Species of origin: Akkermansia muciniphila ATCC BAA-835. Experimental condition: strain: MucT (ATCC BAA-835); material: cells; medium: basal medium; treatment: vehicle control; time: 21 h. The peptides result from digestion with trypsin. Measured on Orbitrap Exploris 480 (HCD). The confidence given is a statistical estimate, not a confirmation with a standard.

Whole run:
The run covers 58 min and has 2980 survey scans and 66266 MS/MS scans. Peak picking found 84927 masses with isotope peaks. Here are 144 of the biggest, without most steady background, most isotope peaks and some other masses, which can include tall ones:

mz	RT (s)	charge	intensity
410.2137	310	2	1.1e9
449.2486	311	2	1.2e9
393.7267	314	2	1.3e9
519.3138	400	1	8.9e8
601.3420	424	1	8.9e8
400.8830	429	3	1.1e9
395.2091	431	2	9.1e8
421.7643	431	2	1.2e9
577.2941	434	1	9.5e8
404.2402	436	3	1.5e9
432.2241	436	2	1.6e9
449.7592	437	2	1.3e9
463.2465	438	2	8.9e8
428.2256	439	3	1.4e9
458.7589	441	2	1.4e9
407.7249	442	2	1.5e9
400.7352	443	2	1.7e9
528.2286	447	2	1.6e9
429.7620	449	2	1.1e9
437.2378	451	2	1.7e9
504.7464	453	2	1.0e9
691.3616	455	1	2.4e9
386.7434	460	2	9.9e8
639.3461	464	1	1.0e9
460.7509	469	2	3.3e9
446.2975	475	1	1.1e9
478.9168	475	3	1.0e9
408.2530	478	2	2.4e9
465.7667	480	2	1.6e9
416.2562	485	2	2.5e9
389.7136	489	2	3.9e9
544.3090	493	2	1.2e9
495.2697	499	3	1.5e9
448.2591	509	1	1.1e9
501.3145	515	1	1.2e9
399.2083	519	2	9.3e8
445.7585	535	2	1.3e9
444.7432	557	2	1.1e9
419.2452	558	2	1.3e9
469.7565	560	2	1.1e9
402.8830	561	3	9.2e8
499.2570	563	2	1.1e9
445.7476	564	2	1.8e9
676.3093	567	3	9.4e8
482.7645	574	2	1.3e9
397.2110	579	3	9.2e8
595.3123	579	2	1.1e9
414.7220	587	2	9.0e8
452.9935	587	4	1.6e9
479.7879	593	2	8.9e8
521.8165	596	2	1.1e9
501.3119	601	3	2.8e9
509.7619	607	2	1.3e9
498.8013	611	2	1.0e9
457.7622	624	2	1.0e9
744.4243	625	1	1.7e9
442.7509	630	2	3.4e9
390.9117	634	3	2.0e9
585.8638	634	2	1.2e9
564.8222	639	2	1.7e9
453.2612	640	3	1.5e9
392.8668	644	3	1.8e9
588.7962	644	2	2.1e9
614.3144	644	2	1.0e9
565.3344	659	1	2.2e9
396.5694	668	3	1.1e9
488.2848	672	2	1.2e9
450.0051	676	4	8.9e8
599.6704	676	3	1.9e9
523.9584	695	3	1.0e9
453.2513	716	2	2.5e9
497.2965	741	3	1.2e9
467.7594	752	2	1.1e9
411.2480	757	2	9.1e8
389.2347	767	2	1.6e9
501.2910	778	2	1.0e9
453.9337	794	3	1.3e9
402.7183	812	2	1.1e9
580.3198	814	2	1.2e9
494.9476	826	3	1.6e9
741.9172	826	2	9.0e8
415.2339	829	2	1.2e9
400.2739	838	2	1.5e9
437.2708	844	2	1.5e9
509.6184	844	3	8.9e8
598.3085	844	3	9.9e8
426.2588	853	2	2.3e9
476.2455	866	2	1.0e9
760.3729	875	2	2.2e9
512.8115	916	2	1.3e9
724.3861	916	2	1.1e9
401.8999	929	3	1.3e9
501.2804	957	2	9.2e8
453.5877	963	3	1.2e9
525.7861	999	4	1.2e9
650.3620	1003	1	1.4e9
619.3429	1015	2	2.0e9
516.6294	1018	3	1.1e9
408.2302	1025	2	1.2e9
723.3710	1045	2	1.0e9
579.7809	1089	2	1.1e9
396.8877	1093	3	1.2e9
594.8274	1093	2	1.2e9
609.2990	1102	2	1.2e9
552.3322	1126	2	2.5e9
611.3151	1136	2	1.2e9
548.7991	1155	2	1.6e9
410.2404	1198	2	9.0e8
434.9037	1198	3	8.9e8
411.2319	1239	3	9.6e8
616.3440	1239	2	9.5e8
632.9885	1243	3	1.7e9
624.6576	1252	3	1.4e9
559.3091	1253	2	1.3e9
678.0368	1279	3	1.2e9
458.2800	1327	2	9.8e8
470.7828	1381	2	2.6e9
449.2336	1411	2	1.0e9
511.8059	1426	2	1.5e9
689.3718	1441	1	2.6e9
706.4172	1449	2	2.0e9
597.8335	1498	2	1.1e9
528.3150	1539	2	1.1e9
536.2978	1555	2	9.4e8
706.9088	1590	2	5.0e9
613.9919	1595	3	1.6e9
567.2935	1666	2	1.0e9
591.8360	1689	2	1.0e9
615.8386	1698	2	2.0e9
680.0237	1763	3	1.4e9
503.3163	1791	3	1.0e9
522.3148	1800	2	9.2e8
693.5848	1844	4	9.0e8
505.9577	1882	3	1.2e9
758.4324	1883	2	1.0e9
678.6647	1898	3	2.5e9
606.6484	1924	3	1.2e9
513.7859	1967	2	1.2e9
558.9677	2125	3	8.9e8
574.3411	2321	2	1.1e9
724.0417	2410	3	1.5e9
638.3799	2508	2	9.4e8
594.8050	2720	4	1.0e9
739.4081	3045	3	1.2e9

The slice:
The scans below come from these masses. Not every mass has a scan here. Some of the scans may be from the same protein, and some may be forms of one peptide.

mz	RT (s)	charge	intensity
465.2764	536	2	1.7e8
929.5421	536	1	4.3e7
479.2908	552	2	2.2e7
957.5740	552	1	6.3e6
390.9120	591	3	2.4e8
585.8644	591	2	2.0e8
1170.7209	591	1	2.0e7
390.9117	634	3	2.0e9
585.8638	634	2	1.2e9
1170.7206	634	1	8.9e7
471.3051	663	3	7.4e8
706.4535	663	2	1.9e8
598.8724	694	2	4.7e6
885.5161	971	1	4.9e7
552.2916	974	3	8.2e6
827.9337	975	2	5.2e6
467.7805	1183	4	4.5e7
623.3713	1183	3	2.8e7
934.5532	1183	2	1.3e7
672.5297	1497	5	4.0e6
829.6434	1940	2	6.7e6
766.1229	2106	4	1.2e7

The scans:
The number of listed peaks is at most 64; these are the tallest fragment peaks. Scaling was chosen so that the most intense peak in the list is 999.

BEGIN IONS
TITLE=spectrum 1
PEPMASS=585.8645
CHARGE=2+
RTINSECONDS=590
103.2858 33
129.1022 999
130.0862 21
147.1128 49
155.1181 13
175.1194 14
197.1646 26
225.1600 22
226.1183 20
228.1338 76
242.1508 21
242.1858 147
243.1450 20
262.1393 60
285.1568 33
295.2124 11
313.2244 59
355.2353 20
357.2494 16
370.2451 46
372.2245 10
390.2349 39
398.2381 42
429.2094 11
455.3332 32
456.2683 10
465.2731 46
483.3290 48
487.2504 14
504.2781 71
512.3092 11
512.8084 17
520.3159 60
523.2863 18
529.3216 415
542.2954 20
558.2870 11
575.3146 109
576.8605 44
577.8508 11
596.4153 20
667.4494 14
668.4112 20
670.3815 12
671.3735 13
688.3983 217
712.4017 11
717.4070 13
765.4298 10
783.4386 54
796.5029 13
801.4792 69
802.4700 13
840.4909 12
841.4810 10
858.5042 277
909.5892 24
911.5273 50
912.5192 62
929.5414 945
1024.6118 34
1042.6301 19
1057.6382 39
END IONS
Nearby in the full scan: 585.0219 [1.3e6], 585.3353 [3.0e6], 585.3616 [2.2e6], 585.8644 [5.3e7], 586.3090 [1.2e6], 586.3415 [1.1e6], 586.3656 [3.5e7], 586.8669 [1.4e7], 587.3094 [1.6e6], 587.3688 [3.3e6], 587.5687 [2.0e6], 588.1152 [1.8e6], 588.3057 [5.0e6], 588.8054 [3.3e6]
Fragment ions: 147.11 [y1], 262.14 [y2], 390.23 [y3], 504.28 [y4], 575.31 [y5], 688.40 [y6], 801.48 [y7], 858.50 [y8], 929.54 [y9], 465.27 [y9 2+], 1057.64 [y10], 529.32 [y10 2+], 242.19 [b2], 313.22 [b3], 370.25 [b4], 483.33 [b5], 596.42 [b6], 667.45 [b7], 909.59 [b9], 1024.61 [b10], 512.81 [b10 2+], 129.10 [y1-H2O], 130.09 [y1-NH3], 372.22 [y3-H2O], 487.25 [y4-NH3], 558.29 [y5-NH3], 670.38 [y6-H2O], 671.37 [y6-NH3], 840.49 [y8-H2O], 841.48 [y8-NH3], 911.53 [y9-H2O], 912.52 [y9-NH3], 456.27 [y9-H2O 2+], 520.32 [y10-H2O 2+], 225.16 [b2-NH3], 295.21 [b3-H2O], 455.33 [a5], 576.86 [precursor-H2O 2+], 242.15 [AGI internal], 243.15 [NK internal], 355.24 [AGIL internal], 429.21 [ANKD internal]
Assignment: IKAGILANKDK (prob. 99%)

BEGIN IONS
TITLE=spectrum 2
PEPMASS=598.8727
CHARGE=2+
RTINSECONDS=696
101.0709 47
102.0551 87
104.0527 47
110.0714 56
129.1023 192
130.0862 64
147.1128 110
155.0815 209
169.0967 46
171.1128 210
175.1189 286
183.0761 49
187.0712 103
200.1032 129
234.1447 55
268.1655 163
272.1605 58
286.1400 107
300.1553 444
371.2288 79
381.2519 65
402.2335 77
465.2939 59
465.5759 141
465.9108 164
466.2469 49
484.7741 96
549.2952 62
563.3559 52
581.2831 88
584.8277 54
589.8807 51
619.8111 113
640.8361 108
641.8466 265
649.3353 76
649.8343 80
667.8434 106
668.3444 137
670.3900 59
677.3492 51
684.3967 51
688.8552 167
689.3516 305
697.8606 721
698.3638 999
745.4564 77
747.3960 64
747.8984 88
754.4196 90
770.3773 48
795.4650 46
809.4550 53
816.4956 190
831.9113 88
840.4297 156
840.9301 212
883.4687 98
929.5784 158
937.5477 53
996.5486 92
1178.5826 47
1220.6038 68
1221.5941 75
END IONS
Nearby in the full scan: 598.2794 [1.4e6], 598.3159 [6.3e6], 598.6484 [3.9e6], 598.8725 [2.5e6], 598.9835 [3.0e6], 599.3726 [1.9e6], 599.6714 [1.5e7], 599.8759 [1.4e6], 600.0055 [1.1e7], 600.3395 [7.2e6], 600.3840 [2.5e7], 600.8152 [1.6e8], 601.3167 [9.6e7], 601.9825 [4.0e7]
Fragment ions: -
Assignment: no confident match

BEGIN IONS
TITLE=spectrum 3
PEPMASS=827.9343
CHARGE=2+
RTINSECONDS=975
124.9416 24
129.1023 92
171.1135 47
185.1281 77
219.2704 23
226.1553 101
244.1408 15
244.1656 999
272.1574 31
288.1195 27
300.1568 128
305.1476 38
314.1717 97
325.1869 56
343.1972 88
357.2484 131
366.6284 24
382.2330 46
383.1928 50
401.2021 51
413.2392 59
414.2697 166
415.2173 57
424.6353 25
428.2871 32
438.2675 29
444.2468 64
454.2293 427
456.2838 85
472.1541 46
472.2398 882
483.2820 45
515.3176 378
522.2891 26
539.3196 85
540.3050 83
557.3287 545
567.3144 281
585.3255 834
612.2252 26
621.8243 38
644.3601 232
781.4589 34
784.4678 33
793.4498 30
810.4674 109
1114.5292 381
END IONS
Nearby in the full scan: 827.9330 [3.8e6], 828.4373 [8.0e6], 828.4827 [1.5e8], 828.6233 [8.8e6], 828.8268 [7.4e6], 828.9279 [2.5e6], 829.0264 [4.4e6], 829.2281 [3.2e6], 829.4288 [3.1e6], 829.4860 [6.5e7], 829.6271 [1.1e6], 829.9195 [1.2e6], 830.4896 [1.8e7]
Fragment ions: 1114.53 [y11], 621.82 [y12 2+], 171.11 [b2], 300.16 [b3], 413.24 [b4], 272.16 [a3]
Assignment: VAELKPGTEAGMQAPR (prob. 90%)

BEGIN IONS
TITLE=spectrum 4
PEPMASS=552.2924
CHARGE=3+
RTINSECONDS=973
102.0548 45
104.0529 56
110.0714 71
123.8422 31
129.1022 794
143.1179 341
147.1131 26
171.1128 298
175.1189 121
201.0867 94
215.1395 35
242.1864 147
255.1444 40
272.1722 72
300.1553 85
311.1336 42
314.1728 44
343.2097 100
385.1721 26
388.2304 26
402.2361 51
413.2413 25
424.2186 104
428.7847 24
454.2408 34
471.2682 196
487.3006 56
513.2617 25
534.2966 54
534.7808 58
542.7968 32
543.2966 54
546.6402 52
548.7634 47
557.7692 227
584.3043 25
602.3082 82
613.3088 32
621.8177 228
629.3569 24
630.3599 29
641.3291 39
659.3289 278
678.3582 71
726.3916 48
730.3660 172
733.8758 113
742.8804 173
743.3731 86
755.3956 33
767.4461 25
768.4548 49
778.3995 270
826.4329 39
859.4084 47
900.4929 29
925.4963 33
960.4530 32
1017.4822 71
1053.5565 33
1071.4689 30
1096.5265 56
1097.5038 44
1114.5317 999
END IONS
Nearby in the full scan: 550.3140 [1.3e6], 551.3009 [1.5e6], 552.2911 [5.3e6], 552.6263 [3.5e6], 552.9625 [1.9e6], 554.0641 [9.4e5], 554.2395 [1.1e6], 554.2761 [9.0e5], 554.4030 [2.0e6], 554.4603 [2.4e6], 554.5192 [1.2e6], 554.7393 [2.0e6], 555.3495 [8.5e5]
Same neutral mass as scan 3, at another charge and at about the same time. The peaks in common include scan 3's b2, b3, b4, y11 and y12 2+.
Fragment ions: 175.12 [y1], 272.17 [y2], 343.21 [y3], 471.27 [y4], 602.31 [y5], 659.33 [y6], 730.37 [y7], 859.41 [y8], 960.45 [y9], 1017.48 [y10], 1114.53 [y11], 557.77 [y11 2+], 621.82 [y12 2+], 678.36 [y13 2+], 742.88 [y14 2+], 778.40 [y15 2+], 171.11 [b2], 300.16 [b3], 413.24 [b4], 925.50 [b9], 1053.56 [b11], 255.14 [y2-NH3], 454.24 [y4-NH3], 1096.53 [y11-H2O], 1097.50 [y11-NH3], 548.76 [y11-H2O 2+], 613.31 [y12-NH3 2+], 733.88 [y14-H2O 2+], 143.12 [a2], 201.09 [AE internal], 242.19 [LK internal], 314.17 [AEL internal], 385.17 [PGTE internal], 102.05 [Imm-E], 104.05 [Imm-M]
Assignment: VAELKPGTEAGMQAPR (prob. 99%)

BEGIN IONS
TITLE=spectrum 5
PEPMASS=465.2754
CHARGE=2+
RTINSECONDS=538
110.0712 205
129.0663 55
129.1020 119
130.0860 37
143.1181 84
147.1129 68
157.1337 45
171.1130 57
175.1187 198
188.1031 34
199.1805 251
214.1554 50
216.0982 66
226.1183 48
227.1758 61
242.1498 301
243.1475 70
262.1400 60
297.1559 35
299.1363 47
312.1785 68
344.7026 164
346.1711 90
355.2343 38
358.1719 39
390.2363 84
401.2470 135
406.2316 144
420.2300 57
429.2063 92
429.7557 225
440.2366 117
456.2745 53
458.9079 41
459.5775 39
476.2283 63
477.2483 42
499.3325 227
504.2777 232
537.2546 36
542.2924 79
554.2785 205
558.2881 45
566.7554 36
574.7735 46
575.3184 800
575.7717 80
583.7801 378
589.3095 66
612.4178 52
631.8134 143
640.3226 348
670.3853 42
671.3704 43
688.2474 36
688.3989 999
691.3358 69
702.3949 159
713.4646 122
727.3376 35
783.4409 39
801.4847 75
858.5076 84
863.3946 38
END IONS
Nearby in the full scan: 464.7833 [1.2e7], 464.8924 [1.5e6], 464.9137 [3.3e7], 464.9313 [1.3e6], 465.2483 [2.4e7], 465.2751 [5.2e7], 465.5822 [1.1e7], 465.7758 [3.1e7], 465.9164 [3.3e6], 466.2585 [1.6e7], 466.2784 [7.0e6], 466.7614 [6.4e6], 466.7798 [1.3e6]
Compared with scan 1, this peptide measures about 241.18 Da lighter. Recurring here: that scan's y1, y2, y3, y4, y5, y6, y7 and y8. Moved by the same mass: that scan's b4 to 129.07 (b2 here), b5 to 242.15 (b3 here), b6 to 355.23 (b4 here), b10 to 783.44 (b8 here).
Fragment ions: 147.11 [y1], 262.14 [y2], 390.24 [y3], 504.28 [y4], 575.32 [y5], 688.40 [y6], 344.70 [y6 2+], 801.48 [y7], 401.25 [y7 2+], 858.51 [y8], 429.76 [y8 2+], 129.07 [b2], 242.15 [b3], 355.23 [b4], 783.44 [b8], 129.10 [y1-H2O], 130.09 [y1-NH3], 558.29 [y5-NH3], 670.39 [y6-H2O], 671.37 [y6-NH3], 214.16 [a3], 456.27 [precursor-H2O 2+], 143.12 [GI-CO internal], 171.11 [GI internal], 243.15 [NK internal], 358.17 [NKD internal], 429.21 [ANKD internal]
Assignment: AGILANKDK (prob. 99%)
Likely interfering peptide: LIFRGDHNQHR/3 at m/z 464.91, with 175.12 [y1], 227.18 [b2], 312.18 [y2], 440.24 [y3], 554.28 [y4], 691.34 [y5], 702.39 [b6]

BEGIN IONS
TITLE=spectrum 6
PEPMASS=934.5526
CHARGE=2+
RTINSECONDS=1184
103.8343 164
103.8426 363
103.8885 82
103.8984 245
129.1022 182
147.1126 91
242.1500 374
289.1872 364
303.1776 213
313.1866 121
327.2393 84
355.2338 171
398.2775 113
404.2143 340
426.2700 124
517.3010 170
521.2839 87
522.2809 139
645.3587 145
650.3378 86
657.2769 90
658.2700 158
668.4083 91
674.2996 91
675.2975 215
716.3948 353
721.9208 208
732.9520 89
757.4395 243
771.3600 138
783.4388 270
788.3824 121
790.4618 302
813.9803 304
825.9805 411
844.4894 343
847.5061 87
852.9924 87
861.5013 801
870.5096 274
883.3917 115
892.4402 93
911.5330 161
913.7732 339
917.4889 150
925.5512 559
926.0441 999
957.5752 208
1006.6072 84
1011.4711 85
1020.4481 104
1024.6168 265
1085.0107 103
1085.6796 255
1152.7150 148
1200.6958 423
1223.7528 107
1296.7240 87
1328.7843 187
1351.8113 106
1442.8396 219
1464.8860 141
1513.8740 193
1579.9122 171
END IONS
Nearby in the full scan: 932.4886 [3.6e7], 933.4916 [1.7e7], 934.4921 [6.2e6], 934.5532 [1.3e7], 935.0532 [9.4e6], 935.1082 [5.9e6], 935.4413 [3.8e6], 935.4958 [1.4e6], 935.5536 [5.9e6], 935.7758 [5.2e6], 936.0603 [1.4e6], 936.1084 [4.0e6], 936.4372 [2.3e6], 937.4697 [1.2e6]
Against scan 5, the neutral mass is about 938.55 Da heavier. The peaks in common include scan 5's b3, b4, b8 and y1. Moved by the same mass, divided by the ion's charge: that scan's y2 to 1200.70 (y11 here), y3 to 1328.78 (y12 here), y4 to 1442.84 (y13 here), y5 to 1513.87 (y14 here), y6 2+ to 813.98 (y15 2+ here).
Fragment ions: 147.11 [y1], 289.19 [y3], 404.21 [y4], 517.30 [y5], 645.36 [y6], 716.39 [y7], 844.49 [y8], 957.58 [y9], 1085.68 [y10], 1200.70 [y11], 1328.78 [y12], 1442.84 [y13], 721.92 [y13 2+], 1513.87 [y14], 757.44 [y14 2+], 813.98 [y15 2+], 242.15 [b3], 355.23 [b4], 426.27 [b5], 668.41 [b7], 783.44 [b8], 911.53 [b9], 1024.62 [b10], 1152.72 [b11], 1223.75 [b12], 1351.81 [b13], 1464.89 [b14], 732.95 [b14 2+], 1579.91 [b15], 790.46 [b15 2+], 825.98 [b16 2+], 861.50 [b17 2+], 129.10 [y1-H2O], 1006.61 [b10-H2O], 852.99 [b17-NH3 2+], 327.24 [a4], 398.28 [a5], 925.55 [precursor-H2O 2+], 926.04 [precursor-NH3 2+], 313.19 [AQI internal]
Assignment: AGILANKDKIKAQIDAAK (prob. 99%)

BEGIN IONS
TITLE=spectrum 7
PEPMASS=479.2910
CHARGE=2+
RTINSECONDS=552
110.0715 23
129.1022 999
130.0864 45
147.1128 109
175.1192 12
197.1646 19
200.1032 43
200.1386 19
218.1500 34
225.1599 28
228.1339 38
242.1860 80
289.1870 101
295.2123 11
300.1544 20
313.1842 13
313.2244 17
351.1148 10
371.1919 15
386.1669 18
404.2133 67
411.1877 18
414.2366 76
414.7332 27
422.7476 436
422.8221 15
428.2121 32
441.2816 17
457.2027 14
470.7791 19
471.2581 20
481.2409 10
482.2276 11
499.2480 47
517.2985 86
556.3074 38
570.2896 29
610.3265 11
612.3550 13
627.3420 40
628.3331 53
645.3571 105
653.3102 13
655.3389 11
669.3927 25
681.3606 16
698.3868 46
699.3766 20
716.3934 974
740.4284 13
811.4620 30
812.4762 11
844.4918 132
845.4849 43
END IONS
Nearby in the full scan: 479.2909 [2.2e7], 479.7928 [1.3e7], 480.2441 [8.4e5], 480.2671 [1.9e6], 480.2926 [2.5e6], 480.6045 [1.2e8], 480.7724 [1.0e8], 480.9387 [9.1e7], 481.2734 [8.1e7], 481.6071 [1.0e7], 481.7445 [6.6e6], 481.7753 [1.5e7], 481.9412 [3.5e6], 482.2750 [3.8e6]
Relative to scan 6, the neutral mass is about 910.52 Da lighter. Recurring here: scan 6's y1, y3, y4, y5, y6, y7 and y8. Moved by the same mass: that scan's b11 to 242.19 (b2 here), b12 to 313.22 (b3 here), b13 to 441.28 (b4 here), b15 to 669.39 (b6 here).
Fragment ions: 147.11 [y1], 218.15 [y2], 289.19 [y3], 404.21 [y4], 517.30 [y5], 645.36 [y6], 716.39 [y7], 844.49 [y8], 422.75 [y8 2+], 242.19 [b2], 313.22 [b3], 441.28 [b4], 669.39 [b6], 740.43 [b7], 811.46 [b8], 129.10 [y1-H2O], 130.09 [y1-NH3], 200.14 [y2-H2O], 627.34 [y6-H2O], 628.33 [y6-NH3], 698.39 [y7-H2O], 414.24 [y8-NH3 2+], 225.16 [b2-NH3], 295.21 [b3-H2O], 470.78 [precursor-NH3 2+], 200.10 [AQ internal], 300.15 [IDA internal], 313.18 [AQI internal], 371.19 [IDAA internal], 428.21 [AQID internal]
Assignment: IKAQIDAAK (prob. 99%)

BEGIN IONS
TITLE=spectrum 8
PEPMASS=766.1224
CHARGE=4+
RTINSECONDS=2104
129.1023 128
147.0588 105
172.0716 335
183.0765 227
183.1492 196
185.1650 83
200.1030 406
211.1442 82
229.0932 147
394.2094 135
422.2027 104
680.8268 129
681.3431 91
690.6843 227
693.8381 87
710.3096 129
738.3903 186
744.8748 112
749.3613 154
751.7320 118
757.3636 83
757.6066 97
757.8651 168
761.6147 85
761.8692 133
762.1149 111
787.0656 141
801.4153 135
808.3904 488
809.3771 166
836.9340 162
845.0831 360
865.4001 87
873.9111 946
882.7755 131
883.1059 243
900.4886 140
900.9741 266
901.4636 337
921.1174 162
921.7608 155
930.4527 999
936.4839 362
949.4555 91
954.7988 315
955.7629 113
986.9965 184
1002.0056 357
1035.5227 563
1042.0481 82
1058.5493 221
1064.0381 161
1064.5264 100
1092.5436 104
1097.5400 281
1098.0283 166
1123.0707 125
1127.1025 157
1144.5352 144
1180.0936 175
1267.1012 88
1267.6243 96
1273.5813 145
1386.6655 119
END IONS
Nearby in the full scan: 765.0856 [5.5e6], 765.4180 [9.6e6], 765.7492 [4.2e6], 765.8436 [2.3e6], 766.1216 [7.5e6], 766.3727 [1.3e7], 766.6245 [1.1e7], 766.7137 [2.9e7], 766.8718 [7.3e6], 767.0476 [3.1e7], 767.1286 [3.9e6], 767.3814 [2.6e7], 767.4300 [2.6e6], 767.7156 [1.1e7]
Fragment ions: -
Assignment: no peptide assigned
Several fragments fit a peptide of similar m/z: NGGPILMTQLENEYGSYQRK/3 at m/z 766.71, with 172.07 [b2], 229.09 [b3], 738.39 [y6], 1144.54 [y9], 1273.58 [y10], 1386.67 [y11]

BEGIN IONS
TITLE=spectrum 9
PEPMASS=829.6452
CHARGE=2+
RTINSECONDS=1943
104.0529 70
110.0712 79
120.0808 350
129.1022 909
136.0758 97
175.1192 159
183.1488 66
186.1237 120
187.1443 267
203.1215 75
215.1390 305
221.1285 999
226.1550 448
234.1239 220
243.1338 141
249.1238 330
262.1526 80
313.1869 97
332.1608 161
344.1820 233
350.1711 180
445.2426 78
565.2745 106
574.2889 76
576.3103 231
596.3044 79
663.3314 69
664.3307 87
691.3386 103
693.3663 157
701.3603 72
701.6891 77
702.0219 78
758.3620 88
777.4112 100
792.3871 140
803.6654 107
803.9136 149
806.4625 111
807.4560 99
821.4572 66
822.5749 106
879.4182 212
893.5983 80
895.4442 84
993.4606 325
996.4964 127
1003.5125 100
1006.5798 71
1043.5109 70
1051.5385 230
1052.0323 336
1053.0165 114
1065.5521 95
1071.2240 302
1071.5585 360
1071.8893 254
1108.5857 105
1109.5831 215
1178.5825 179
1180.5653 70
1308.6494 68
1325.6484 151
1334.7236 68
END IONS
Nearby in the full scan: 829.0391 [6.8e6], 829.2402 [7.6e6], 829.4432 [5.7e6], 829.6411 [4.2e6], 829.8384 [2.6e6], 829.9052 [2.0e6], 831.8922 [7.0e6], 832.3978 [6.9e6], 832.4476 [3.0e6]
Fragment ions: -
Assignment: not identified
Several fragments fit a peptide of similar m/z: TFTLELPKPPSGEKSAIELPSKSTYIFGKNSTDSNISR/5 at m/z 828.84, with 175.12 [y1], 249.12 [b2], 262.15 [y2], 350.17 [b3], 576.31 [y5], 691.34 [y6], 792.39 [y7], 879.42 [y8], 993.46 [y9], 1178.58 [y11], 1325.65 [y12]

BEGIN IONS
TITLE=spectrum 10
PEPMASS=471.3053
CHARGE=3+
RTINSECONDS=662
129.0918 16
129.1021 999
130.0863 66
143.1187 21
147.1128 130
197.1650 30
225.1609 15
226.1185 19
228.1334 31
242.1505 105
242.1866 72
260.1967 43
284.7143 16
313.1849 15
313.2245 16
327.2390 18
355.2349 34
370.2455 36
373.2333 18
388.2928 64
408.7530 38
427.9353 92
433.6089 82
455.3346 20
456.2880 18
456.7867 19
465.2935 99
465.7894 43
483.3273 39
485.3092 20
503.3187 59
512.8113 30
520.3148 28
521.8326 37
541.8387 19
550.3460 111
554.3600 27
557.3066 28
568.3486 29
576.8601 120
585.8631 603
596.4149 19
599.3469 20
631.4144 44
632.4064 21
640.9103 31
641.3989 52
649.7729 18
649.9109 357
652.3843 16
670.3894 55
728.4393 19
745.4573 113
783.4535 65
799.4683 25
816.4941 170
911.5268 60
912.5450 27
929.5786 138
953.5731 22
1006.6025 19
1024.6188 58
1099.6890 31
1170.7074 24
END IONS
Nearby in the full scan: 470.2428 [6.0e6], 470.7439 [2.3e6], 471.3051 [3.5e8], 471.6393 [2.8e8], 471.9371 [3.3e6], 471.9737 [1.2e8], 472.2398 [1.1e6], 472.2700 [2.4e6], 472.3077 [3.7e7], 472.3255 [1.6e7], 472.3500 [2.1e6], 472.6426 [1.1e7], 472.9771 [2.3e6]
Relative to scan 1, this peptide measures about 241.18 Da heavier. Recurring here: scan 1's b2, b3, b4, b5, b6, b10, b10 2+ and y1. Moved by the same mass: that scan's y2 to 503.32 (y4 here), y3 to 631.41 (y5 here), y4 to 745.46 (y6 here), y5 to 816.49 (y7 here), y6 to 929.58 (y8 here).
Fragment ions: 147.11 [y1], 260.20 [y2], 388.29 [y3], 503.32 [y4], 631.41 [y5], 745.46 [y6], 373.23 [y6 2+], 816.49 [y7], 408.75 [y7 2+], 929.58 [y8], 465.29 [y8 2+], 521.83 [y9 2+], 1099.69 [y10], 550.35 [y10 2+], 585.86 [y11 2+], 649.91 [y12 2+], 433.61 [y12 3+], 242.19 [b2], 313.22 [b3], 370.25 [b4], 483.33 [b5], 596.41 [b6], 1024.62 [b10], 512.81 [b10 2+], 576.86 [b11 2+], 129.10 [y1-H2O], 130.09 [y1-NH3], 485.31 [y4-H2O], 799.47 [y7-NH3], 912.55 [y8-NH3], 456.29 [y8-H2O 2+], 541.84 [y10-NH3 2+], 640.91 [y12-H2O 2+], 641.40 [y12-NH3 2+], 225.16 [b2-NH3], 1006.60 [b10-H2O], 568.35 [b11-NH3 2+], 455.33 [a5], 242.15 [AGI internal], 355.23 [AGIL internal], 456.79 [y8-H2O 2+ M+1]
Assignment: IKAGILANKDKIK (prob. 99%)

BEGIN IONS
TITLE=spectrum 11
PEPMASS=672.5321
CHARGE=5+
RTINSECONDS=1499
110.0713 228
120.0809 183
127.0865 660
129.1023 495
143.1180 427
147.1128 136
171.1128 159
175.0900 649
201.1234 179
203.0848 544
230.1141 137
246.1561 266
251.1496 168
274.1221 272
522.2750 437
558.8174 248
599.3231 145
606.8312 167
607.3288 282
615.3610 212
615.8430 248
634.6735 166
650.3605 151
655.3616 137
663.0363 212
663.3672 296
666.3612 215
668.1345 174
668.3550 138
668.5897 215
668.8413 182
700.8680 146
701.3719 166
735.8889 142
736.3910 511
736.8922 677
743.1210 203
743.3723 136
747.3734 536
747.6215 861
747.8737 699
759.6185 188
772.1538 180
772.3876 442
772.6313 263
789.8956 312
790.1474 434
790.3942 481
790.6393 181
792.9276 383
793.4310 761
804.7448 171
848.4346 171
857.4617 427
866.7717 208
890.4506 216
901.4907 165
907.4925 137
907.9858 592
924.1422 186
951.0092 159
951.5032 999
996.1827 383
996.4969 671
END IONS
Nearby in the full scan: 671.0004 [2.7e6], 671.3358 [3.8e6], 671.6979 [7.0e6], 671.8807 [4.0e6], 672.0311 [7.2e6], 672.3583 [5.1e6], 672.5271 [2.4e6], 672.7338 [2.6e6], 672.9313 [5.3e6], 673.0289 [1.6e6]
Fragment ions: -
Assignment: unassigned

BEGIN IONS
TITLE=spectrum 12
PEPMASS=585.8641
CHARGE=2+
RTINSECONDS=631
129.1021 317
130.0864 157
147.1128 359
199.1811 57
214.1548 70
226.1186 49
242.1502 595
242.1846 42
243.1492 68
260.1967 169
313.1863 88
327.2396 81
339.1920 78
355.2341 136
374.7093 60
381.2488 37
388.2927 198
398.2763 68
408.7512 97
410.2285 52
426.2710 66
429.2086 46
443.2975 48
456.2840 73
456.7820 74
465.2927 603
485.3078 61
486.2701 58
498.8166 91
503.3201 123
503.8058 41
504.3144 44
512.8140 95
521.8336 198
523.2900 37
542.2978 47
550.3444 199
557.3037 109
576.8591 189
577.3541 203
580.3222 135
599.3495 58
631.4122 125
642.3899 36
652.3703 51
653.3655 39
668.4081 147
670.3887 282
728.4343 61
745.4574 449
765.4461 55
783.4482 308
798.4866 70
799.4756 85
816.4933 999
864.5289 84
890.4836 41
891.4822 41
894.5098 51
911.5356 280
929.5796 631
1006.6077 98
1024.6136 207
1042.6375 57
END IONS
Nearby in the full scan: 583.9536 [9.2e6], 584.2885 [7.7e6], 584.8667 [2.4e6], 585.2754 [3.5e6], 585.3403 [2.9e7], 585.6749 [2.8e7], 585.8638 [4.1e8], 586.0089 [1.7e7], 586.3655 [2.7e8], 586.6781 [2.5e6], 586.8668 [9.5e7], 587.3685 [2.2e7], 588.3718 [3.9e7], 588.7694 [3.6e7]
Compared with scan 5, this peptide measures about 241.18 Da heavier. Shared peaks include scan 5's b3, b4 and y1. Shifted by that mass: scan 5's b8 to 1024.61 (b10 here), y2 to 503.32 (y4 here), y3 to 631.41 (y5 here), y4 to 745.46 (y6 here), y5 to 816.49 (y7 here).
Fragment ions: 147.11 [y1], 260.20 [y2], 388.29 [y3], 503.32 [y4], 631.41 [y5], 745.46 [y6], 816.49 [y7], 408.75 [y7 2+], 929.58 [y8], 465.29 [y8 2+], 521.83 [y9 2+], 550.34 [y10 2+], 242.15 [b3], 355.23 [b4], 426.27 [b5], 668.41 [b7], 911.54 [b9], 1024.61 [b10], 512.81 [b10 2+], 129.10 [y1-H2O], 130.09 [y1-NH3], 242.18 [y2-H2O], 485.31 [y4-H2O], 728.43 [y6-NH3], 798.49 [y7-H2O], 799.48 [y7-NH3], 456.28 [y8-H2O 2+], 456.78 [y8-NH3 2+], 523.29 [b6-NH3], 894.51 [b9-NH3], 1006.61 [b10-H2O], 503.81 [b10-H2O 2+], 214.15 [a3], 327.24 [a4], 398.28 [a5], 576.86 [precursor-H2O 2+], 577.35 [precursor-NH3 2+], 429.21 [ANKD internal], 486.27 [NKDK internal]
Assignment: AGILANKDKIK (prob. 99%)
Likely interfering peptide: RAPSPAPAAAPVPQPAKK/3 at m/z 585.34, with 443.30 [y4], 580.32 [b6], 864.53 [y8], 890.48 [b10]

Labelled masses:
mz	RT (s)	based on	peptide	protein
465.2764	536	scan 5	AGILANKDK	Thioredoxin domain (B2ULU7)
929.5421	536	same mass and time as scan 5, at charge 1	AGILANKDK	Thioredoxin domain (B2ULU7)
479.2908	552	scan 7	IKAQIDAAK	Thioredoxin domain (B2ULU7)
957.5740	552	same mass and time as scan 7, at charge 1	IKAQIDAAK	Thioredoxin domain (B2ULU7)
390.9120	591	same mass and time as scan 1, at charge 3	IKAGILANKDK	Thioredoxin domain (B2ULU7)
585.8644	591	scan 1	IKAGILANKDK	Thioredoxin domain (B2ULU7)
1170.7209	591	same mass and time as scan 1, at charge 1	IKAGILANKDK	Thioredoxin domain (B2ULU7)
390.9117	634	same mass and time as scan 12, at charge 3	AGILANKDKIK	Thioredoxin domain (B2ULU7)
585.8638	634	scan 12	AGILANKDKIK	Thioredoxin domain (B2ULU7)
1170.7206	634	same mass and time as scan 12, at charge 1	AGILANKDKIK	Thioredoxin domain (B2ULU7)
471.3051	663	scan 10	IKAGILANKDKIK	Thioredoxin domain (B2ULU7)
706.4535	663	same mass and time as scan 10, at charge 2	IKAGILANKDKIK	Thioredoxin domain (B2ULU7)
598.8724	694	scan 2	unlabelled	-
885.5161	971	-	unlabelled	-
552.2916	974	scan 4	VAELKPGTEAGMQAPR	Thioredoxin domain (B2ULU7)
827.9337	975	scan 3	VAELKPGTEAGMQAPR	Thioredoxin domain (B2ULU7)
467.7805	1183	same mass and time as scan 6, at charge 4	AGILANKDKIKAQIDAAK	Thioredoxin domain (B2ULU7)
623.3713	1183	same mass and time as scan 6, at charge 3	AGILANKDKIKAQIDAAK	Thioredoxin domain (B2ULU7)
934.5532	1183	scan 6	AGILANKDKIKAQIDAAK	Thioredoxin domain (B2ULU7)
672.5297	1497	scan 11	unlabelled	-
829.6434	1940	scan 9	unlabelled	-
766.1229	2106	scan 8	unlabelled	-

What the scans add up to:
- Scans 1, 3, 4, 5, 6, 7, 10 and 12: 7 peptides of Thioredoxin domain (Amuc_0147, B2ULU7). These scans cover residues 281-316 of its 321 residues.